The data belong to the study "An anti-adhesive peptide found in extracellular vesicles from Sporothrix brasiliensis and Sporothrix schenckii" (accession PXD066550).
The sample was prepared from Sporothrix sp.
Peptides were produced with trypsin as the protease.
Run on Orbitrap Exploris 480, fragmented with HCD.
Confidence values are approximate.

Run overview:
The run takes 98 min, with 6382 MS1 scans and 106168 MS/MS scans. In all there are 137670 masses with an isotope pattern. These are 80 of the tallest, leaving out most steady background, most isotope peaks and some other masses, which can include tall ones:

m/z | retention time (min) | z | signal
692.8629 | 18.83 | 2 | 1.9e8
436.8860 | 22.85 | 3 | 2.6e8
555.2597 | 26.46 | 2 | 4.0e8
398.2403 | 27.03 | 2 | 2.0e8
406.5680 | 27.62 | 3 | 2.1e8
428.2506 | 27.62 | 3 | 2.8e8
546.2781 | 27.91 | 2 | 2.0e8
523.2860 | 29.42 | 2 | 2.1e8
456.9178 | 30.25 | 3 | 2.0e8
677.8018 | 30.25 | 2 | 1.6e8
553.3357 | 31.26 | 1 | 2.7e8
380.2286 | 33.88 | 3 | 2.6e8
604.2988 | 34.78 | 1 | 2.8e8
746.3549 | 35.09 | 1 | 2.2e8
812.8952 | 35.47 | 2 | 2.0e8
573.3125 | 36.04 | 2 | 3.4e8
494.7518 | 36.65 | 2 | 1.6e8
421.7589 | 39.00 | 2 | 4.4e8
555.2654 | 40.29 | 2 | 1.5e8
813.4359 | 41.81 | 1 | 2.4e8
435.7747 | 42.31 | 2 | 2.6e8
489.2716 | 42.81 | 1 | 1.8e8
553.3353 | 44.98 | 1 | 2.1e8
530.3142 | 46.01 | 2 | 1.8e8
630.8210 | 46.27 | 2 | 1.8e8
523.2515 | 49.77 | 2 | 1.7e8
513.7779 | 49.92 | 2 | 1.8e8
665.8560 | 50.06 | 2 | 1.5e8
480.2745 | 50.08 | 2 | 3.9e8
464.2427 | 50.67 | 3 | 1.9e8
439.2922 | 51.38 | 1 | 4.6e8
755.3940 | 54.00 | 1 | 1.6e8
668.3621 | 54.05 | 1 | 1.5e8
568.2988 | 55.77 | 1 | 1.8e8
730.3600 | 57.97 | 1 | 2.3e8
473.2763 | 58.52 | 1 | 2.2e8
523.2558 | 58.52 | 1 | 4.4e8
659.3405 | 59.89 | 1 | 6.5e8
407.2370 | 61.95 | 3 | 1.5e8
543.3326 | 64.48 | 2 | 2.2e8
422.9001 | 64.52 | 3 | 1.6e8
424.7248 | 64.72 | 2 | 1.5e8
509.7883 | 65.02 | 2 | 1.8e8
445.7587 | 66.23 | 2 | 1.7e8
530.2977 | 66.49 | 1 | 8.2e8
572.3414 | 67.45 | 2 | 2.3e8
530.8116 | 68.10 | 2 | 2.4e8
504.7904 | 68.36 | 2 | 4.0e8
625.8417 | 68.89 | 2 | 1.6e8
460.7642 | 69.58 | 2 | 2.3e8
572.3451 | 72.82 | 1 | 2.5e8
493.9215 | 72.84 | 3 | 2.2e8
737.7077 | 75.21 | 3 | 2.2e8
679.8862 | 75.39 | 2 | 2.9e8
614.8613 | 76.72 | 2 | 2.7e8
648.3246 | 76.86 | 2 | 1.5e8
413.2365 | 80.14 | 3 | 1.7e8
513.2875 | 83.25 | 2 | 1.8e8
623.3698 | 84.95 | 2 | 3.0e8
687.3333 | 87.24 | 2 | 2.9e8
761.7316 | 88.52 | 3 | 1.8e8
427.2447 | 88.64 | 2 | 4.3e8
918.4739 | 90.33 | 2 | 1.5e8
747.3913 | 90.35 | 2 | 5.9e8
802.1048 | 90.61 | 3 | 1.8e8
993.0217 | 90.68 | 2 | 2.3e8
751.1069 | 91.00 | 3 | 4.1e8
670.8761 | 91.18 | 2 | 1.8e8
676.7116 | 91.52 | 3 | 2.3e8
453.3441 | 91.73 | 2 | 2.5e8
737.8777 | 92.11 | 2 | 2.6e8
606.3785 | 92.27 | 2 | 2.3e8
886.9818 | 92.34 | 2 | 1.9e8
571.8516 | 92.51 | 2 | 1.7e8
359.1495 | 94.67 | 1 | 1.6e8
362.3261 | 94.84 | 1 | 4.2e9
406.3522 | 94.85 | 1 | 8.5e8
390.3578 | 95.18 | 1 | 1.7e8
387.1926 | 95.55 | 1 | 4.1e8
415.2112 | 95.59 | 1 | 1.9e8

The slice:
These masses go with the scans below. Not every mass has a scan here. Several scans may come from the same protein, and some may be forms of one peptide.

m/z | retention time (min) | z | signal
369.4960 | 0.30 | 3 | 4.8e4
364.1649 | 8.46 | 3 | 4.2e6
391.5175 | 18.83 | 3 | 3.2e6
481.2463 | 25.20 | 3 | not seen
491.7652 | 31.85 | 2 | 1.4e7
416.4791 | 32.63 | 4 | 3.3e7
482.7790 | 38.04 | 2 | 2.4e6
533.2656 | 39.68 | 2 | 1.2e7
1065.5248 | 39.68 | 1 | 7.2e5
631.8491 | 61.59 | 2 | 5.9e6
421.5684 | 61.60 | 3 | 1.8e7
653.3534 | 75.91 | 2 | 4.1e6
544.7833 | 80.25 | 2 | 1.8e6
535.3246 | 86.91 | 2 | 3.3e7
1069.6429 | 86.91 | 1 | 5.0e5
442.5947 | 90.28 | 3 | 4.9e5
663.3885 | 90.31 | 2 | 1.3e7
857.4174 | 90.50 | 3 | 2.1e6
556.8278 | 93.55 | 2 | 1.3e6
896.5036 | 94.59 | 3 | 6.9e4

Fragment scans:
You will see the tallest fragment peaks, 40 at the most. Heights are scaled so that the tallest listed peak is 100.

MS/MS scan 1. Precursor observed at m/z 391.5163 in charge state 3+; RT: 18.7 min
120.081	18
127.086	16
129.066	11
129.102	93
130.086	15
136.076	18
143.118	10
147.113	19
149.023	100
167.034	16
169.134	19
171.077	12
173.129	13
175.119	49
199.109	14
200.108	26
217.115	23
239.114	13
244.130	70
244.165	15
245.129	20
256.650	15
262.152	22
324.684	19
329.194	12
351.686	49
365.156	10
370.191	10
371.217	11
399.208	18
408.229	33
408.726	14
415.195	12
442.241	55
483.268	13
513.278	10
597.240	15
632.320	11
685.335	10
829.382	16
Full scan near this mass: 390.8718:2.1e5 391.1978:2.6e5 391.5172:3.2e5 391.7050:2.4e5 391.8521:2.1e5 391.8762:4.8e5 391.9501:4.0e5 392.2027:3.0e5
Annotation: y1 (175.119), y3²⁺ (200.108), y2-NH3 (245.129), y4²⁺ (256.650), y2 (262.152), y3 (399.208), y7²⁺ (415.195), y7 (829.382)
Proposed sequence: M[+15.9949]PVSDDLHSR - high, 99%
From: RmlD-like substrate binding domain-containing protein (SEUCBS140593_005847, A0ABP0C0V5, Sporothrix eucalyptigena)

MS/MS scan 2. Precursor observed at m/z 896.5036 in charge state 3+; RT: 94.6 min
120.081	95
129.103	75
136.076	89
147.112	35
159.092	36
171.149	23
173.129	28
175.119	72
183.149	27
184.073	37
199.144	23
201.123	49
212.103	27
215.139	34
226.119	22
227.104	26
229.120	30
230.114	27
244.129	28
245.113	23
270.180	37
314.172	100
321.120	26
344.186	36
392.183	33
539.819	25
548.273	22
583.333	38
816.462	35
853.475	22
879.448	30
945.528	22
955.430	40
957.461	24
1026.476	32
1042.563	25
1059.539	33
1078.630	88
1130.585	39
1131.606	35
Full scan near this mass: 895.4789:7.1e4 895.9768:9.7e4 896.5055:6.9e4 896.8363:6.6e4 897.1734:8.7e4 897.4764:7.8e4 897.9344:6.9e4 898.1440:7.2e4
Annotation: y1-H2O (129.103), y1 (147.112), a2 (171.149), b2 (199.144), b3 (314.172), y10²⁺ (539.819), y10 (1078.630)
Proposed sequence: VVDIPNSN[+0.9840]TILTDLLPASILLAEHK - very low, 30%; else VVDIPN[+0.9840]SNTILTDLLPASILLAEHK - very low, 25%; else VVDIPNSNTILTDLLPASILLAEHK at M+1 - very low, 5%
A deamidated peptide is hard to tell from a heavier isotope of the unmodified one.
From: RmlD-like substrate binding domain-containing protein (SEUCBS140593_005847, A0ABP0C0V5, Sporothrix eucalyptigena), if the peptide is right

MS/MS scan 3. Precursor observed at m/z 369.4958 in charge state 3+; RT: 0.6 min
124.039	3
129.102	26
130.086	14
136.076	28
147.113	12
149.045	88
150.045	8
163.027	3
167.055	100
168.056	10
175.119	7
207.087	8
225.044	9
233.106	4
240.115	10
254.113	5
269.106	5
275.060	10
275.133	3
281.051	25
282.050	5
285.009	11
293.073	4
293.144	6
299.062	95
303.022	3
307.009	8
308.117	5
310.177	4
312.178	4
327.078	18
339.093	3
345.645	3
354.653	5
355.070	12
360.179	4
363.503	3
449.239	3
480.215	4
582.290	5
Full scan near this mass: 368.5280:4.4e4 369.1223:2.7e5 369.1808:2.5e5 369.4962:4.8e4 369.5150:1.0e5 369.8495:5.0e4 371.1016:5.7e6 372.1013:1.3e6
Annotation: y1 (175.119), y2 (312.178), y3 (449.239)
Proposed sequence: GMAGGM[+15.9949]HHHR - medium, 75%; else GM[+15.9949]AGGMHHHR - very low, 15%
The site of the modification is ambiguous.
From: 60S ribosomal protein L28 (RPL28, A0ABP0B2Z8, Sporothrix eucalyptigena)

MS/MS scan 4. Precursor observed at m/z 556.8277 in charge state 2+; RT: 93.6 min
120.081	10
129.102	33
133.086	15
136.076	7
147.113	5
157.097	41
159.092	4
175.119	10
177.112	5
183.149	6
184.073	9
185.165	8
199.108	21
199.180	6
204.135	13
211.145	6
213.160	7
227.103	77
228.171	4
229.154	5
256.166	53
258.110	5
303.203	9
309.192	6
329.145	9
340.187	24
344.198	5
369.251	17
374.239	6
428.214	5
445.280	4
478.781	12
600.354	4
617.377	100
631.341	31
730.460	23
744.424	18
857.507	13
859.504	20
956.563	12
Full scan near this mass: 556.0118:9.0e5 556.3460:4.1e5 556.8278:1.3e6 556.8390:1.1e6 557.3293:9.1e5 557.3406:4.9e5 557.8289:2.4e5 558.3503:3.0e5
Annotation: imm F (120.081), a1 (129.102), b1 (157.097), y1 (175.119), internal-IP-CO (183.149), internal-PE-CO (199.108), internal-IP (211.145), internal-PE (227.103), y5²⁺ (309.192), internal-PEI (340.187), internal-PFV (344.198), y8²⁺ (478.781), y5-NH3 (600.354), y5 (617.377), y6 (730.460), y7 (859.504), y8 (956.563)
Proposed sequence: [+43.0058]-LPEIPFVVR - fairly high, 90%
From: a variant or close relative of 60S ribosomal protein L28 (RPL28, A0ABP0B2Z8, Sporothrix eucalyptigena)

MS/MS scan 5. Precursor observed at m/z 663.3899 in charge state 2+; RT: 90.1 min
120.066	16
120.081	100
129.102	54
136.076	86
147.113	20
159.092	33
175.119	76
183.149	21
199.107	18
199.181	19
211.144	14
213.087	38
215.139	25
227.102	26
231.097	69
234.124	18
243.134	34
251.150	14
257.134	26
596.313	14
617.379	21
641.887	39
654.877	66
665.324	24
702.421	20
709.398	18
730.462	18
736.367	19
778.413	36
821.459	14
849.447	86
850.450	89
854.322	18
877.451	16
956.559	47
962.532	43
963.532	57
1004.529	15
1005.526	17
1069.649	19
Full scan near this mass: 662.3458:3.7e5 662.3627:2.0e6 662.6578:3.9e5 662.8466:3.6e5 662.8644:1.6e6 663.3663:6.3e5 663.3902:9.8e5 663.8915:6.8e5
Against scan 4, this peptide measures about 213.12 Da heavier. Recurring here: that scan's y1, y5, y6 and y8.
Annotation: imm F (120.081), y1 (175.119), b2 (257.134), b5 (596.313), y5 (617.379), p-NH3²⁺ (654.877), b6 (709.398), y6 (730.462), y8 (956.559), y9 (1069.649)
Proposed sequence: [+43.0058]-GRLPEIPFVVR - fairly high, 85%
From: a variant or close relative of 60S ribosomal protein L28 (RPL28, A0ABP0B2Z8, Sporothrix eucalyptigena)

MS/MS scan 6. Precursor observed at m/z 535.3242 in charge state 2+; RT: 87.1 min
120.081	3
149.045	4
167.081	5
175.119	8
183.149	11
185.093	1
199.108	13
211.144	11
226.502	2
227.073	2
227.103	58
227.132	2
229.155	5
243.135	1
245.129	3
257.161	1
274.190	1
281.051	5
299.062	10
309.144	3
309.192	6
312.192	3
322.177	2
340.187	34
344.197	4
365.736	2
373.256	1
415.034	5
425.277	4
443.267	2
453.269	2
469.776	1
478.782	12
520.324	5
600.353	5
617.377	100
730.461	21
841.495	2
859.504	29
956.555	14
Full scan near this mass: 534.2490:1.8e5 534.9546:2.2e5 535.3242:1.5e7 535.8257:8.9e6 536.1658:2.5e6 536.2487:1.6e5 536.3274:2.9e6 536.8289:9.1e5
Relative to scan 4, the neutral mass is about 43.01 Da lighter. Recurring here: scan 4's y1, y5, y5²⁺, y6, y7, y8 and y8²⁺.
Annotation: imm F (120.081), y1 (175.119), a2 (183.149), internal-PE-CO (199.108), b2 (211.144), internal-PE (227.103), internal-EI (243.135), internal-PF (245.129), y2-NH3 (257.161), y2 (274.190), y5²⁺ (309.192), a3 (312.192), b3-H2O (322.177), b3 (340.187), internal-PFV (344.197), y6²⁺ (365.736), y3 (373.256), a4 (425.277), internal-PFVV (443.267), b4 (453.269), y8-H2O²⁺ (469.776), y8²⁺ (478.782), y4 (520.324), y5-NH3 (600.353), y5 (617.377), y6 (730.461), y7-H2O (841.495), y7 (859.504), y8 (956.555)
Proposed sequence: LPEIPFVVR - high, 99%
From: a variant or close relative of 60S ribosomal protein L28 (RPL28, A0ABP0B2Z8, Sporothrix eucalyptigena)

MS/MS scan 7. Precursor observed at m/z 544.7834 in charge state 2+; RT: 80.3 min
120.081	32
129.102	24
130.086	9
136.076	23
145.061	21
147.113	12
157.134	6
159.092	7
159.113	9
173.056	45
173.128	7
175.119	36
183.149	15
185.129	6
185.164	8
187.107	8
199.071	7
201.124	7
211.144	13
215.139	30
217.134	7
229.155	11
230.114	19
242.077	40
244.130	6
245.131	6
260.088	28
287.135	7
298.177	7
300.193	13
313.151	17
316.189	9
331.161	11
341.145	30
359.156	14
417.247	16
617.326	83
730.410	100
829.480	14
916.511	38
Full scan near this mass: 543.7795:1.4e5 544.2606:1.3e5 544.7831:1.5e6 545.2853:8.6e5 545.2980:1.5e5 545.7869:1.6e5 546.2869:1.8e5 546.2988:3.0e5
Annotation: a1 (145.061), internal-IA-CO (157.134), internal-SV-CO (159.113), b1 (173.056), y1 (175.119), internal-IA (185.129), internal-SV (187.107), b2-H2O (242.077), b2 (260.088), y2-NH3 (287.135), internal-SVI (300.193), a3 (331.161), b3-H2O (341.145), b3 (359.156), y3 (417.247), y5 (617.326), y6 (730.410), y7 (829.480), y8 (916.511)
Proposed sequence: [+43.0058]-ESVIAELER - fairly high, 90%
From: RmlD-like substrate binding domain-containing protein (SEUCBS140593_005847, A0ABP0C0V5, Sporothrix eucalyptigena)

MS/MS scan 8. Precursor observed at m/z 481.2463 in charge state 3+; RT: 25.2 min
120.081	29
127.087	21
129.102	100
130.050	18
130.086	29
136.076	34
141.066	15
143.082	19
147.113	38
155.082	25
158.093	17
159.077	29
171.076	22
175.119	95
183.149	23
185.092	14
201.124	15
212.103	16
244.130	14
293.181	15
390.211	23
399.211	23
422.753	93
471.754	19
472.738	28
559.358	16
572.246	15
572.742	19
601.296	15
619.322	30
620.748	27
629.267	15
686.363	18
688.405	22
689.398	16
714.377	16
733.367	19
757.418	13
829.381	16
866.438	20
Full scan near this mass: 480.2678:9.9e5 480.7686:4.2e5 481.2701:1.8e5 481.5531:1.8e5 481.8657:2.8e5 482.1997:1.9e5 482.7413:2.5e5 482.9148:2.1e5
Against scan 1, this peptide measures about 269.19 Da heavier. The peaks in common include that scan's y1, y3 and y7.
Annotation: b2-NH3²⁺ (127.087), y1-NH3 (158.093), y1 (175.119), y3 (399.211), y7 (829.381), b8-CH4SO (866.438)
Proposed sequence: LRM[+15.9949]PVSDDLHSR - fairly high, 90%
From: RmlD-like substrate binding domain-containing protein (SEUCBS140593_005847, A0ABP0C0V5, Sporothrix eucalyptigena)

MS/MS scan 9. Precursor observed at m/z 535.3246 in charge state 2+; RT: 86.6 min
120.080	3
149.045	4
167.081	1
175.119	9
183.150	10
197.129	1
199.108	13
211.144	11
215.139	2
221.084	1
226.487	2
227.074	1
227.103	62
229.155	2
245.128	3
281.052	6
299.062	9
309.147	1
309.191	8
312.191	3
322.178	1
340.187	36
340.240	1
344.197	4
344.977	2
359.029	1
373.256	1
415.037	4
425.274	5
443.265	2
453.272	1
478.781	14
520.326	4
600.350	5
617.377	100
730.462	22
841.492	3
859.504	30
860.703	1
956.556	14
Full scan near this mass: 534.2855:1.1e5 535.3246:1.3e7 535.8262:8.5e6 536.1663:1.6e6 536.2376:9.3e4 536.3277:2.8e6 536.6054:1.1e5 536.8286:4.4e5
Same precursor as scan 6. Shared peaks include scan 6's y3, y4, y5, y5²⁺, y6, y7, y8 and y8²⁺.
Annotation: imm F (120.080), y1 (175.119), a2 (183.150), internal-PE-CO (199.108), b2 (211.144), internal-PE (227.103), internal-PF (245.128), y5²⁺ (309.191), a3 (312.191), b3-H2O (322.178), b3 (340.187), internal-PFV (344.197), y3 (373.256), a4 (425.274), internal-PFVV (443.265), b4 (453.272), y8²⁺ (478.781), y4 (520.326), y5-NH3 (600.350), y5 (617.377), y6 (730.462), y7-H2O (841.492), y7 (859.504), y8 (956.556)
Proposed sequence: LPEIPFVVR - high, 99%
From: a variant or close relative of 60S ribosomal protein L28 (RPL28, A0ABP0B2Z8, Sporothrix eucalyptigena)

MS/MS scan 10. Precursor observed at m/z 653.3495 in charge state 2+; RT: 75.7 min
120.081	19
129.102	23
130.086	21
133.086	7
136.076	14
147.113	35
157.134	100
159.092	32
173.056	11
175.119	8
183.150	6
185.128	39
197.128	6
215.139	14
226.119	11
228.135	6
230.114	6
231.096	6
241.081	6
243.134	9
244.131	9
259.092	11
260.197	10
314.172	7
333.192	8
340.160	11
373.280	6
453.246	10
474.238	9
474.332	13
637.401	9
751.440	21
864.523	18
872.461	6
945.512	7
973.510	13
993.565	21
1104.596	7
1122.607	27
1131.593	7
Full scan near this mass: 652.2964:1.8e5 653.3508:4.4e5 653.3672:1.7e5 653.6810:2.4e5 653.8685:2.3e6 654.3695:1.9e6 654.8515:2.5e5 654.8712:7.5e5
Annotation: no assignments
Proposed sequence: not identified

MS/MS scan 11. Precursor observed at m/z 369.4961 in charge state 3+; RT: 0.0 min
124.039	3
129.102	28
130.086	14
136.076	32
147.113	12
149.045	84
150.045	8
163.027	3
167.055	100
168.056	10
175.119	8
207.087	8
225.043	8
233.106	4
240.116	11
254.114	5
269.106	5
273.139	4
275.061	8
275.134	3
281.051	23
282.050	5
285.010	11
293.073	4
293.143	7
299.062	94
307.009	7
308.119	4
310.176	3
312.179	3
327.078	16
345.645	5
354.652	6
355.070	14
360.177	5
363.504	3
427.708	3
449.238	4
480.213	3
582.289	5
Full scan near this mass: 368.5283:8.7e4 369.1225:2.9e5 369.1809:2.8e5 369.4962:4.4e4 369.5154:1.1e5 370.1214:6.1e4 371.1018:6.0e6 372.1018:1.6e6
Annotation: y1 (175.119), y2 (312.179), y3 (449.238)
Proposed sequence: GMAGGM[+15.9949]HHHR - medium, 70%; else GM[+15.9949]AGGMHHHR - very low, 15%
The site of the modification is ambiguous.
From: 60S ribosomal protein L28 (RPL28, A0ABP0B2Z8, Sporothrix eucalyptigena)

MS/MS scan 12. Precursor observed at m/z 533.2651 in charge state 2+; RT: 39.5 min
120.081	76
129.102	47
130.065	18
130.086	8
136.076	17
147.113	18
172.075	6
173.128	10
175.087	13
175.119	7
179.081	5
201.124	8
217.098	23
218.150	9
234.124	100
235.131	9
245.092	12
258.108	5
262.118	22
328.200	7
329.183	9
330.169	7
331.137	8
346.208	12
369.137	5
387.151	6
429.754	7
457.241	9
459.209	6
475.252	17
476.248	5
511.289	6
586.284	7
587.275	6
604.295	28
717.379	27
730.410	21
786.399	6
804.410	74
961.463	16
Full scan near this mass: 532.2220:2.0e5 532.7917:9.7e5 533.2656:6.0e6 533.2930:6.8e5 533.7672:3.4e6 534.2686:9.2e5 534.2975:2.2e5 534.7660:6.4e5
Annotation: imm F (120.081), y1-H2O (129.102), y1-NH3 (130.086), y1 (147.113), y2-NH3 (201.124), y2 (218.150), a2 (234.124), b2-NH3 (245.092), internal-EQ (258.108), b2 (262.118), y3-H2O (328.200), y3-NH3 (329.183), internal-SLE (330.169), b3-H2O (331.137), y3 (346.208), internal-EEQ (387.151), y4-H2O (457.241), internal-SLEE (459.209), y4 (475.252), y8²⁺ (476.248), y5-H2O (586.284), y5 (604.295), y6 (717.379), y7-H2O (786.399), y7 (804.410)
Proposed sequence: NFSLEEQAK - high, 99%
From: RmlD-like substrate binding domain-containing protein (SEUCBS140593_005847, A0ABP0C0V5, Sporothrix eucalyptigena)

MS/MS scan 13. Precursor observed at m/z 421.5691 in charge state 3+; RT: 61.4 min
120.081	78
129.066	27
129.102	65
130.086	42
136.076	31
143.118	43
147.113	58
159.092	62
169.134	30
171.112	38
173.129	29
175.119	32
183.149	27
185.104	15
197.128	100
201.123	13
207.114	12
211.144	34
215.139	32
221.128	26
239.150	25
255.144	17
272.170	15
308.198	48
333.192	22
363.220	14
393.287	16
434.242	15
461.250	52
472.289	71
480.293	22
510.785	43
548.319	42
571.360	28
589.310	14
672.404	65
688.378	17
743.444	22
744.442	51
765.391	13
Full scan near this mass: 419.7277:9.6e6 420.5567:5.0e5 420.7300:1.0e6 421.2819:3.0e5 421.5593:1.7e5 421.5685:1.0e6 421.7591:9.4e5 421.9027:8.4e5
Annotation: imm F (120.081), y1-H2O (129.102), y1-NH3 (130.086), y1 (147.113), imm W (159.092), a2 (215.139), y2 (333.192), y3 (434.242), y7²⁺ (461.250), b4-H2O (480.293), y8²⁺ (510.785), y6 (765.391)
Proposed sequence: EIVRPSFTWK - high, 99%
From: RmlD-like substrate binding domain-containing protein (SEUCBS140593_005847, A0ABP0C0V5, Sporothrix eucalyptigena)

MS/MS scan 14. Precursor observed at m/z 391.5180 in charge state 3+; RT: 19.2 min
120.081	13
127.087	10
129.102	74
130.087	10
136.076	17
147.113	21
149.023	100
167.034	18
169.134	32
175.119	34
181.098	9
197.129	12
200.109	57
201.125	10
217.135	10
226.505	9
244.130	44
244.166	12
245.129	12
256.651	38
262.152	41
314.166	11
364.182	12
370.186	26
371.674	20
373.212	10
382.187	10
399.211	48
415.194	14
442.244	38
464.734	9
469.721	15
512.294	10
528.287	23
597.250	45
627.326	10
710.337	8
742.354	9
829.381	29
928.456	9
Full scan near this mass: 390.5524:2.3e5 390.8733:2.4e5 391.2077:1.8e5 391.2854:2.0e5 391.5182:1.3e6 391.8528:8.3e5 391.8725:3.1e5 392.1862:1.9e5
The same precursor as scan 1. Shared peaks include scan 1's y1, y2, y3, y3²⁺, y4²⁺, y7 and y7²⁺.
Annotation: y1 (175.119), b2-CH4SO (181.098), y3²⁺ (200.109), y4²⁺ (256.651), y2 (262.152), y5²⁺ (314.166), p-CH4SO³⁺ (370.186), y6²⁺ (371.674), y3-NH3 (382.187), y3 (399.211), y7²⁺ (415.194), y4 (512.294), b6-CH4SO (597.250), y5 (627.326), b7-CH4SO (710.337), y6 (742.354), y7 (829.381), y8 (928.456)
Proposed sequence: M[+15.9949]PVSDDLHSR - high, 99%
From: RmlD-like substrate binding domain-containing protein (SEUCBS140593_005847, A0ABP0C0V5, Sporothrix eucalyptigena)

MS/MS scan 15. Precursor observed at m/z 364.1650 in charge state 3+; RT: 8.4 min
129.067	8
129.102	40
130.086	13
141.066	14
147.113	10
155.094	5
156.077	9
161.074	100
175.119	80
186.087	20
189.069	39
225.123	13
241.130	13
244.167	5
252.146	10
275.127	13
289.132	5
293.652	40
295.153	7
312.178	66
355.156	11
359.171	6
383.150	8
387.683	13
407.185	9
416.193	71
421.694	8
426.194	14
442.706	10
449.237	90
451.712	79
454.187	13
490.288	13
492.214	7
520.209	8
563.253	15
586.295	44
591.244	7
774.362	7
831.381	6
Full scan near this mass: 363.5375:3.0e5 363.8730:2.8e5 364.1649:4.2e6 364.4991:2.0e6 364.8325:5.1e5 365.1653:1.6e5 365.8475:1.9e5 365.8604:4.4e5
Annotation: internal-AG (129.067), a2 (161.074), y1 (175.119), internal-AGG (186.087), b2 (189.069), y3²⁺ (225.123), internal-HH (275.127), y4²⁺ (293.652), y2-NH3 (295.153), y2 (312.178), y5²⁺ (359.171), internal-GGMH (383.150), y6²⁺ (387.683), y7²⁺ (416.193), y3 (449.237), y8²⁺ (451.712), y4 (586.295), y6 (774.362), y7 (831.381)
Proposed sequence: GMAGGMHHHR - high, 99%
From: 60S ribosomal protein L28 (RPL28, A0ABP0B2Z8, Sporothrix eucalyptigena)

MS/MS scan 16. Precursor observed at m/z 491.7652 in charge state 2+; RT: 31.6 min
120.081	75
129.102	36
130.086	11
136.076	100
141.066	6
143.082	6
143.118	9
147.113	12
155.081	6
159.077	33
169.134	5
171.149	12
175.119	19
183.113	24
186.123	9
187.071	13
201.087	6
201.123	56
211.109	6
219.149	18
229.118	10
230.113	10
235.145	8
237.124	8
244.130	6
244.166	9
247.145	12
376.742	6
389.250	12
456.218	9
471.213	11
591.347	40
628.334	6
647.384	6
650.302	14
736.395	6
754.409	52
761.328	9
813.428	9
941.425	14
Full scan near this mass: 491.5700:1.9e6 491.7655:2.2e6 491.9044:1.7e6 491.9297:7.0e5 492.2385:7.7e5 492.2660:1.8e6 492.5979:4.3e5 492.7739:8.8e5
Annotation: imm Y (136.076), y1 (175.119), a2 (201.123), b2-H2O (211.109), b2 (229.118), y3 (389.250), y5 (591.347), y6-H2O (736.395), y6 (754.409)
Proposed sequence: EVYTTTIR - medium, 70%
From: RmlD-like substrate binding domain-containing protein (SEUCBS140593_005847, A0ABP0C0V5, Sporothrix eucalyptigena), if the peptide is right

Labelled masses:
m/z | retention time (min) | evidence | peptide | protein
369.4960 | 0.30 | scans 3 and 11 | GMAGGM[+15.9949]HHHR (site uncertain) | RPL28
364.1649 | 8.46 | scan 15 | GMAGGMHHHR | RPL28
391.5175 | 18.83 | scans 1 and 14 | M[+15.9949]PVSDDLHSR | RmlD-like substrate binding domain-containing protein (A0ABP0C0V5)
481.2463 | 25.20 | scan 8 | LRM[+15.9949]PVSDDLHSR | RmlD-like substrate binding domain-containing protein (A0ABP0C0V5)
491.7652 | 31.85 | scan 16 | EVYTTTIR (uncertain) | RmlD-like substrate binding domain-containing protein (A0ABP0C0V5), if the peptide is right
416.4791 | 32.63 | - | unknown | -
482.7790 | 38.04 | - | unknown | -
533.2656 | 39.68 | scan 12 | NFSLEEQAK | RmlD-like substrate binding domain-containing protein (A0ABP0C0V5)
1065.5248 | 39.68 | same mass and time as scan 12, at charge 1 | NFSLEEQAK | RmlD-like substrate binding domain-containing protein (A0ABP0C0V5)
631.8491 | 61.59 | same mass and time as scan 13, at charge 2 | EIVRPSFTWK | RmlD-like substrate binding domain-containing protein (A0ABP0C0V5)
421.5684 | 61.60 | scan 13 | EIVRPSFTWK | RmlD-like substrate binding domain-containing protein (A0ABP0C0V5)
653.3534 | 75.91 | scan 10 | unknown | -
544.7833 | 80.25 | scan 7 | [+43.0058]-ESVIAELER | RmlD-like substrate binding domain-containing protein (A0ABP0C0V5)
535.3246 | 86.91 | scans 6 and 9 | LPEIPFVVR | a variant or close relative of RPL28
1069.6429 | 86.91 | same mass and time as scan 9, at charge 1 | LPEIPFVVR | a variant or close relative of RPL28
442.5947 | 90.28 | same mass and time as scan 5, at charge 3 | [+43.0058]-GRLPEIPFVVR | a variant or close relative of RPL28
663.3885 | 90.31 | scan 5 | [+43.0058]-GRLPEIPFVVR | a variant or close relative of RPL28
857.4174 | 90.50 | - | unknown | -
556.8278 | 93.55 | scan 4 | [+43.0058]-LPEIPFVVR | a variant or close relative of RPL28
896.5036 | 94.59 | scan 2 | VVDIPNSN[+0.9840]TILTDLLPASILLAEHK (only a guess) | RmlD-like substrate binding domain-containing protein (A0ABP0C0V5), if the peptide is right

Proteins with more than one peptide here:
- Scans 1, 7, 8, 12, 13 and 14: 5 peptides of RmlD-like substrate binding domain-containing protein (SEUCBS140593_005847, A0ABP0C0V5, Sporothrix eucalyptigena). These scans cover residues 44-52, 159-170 and 230-248 of its 295 residues. Scans 2 and 16 may belong here too.
- Scans 3, 4, 5, 6, 9, 11 and 15: 3 peptides of 60S ribosomal protein L28 (RPL28, A0ABP0B2Z8, Sporothrix eucalyptigena) or of its close relatives.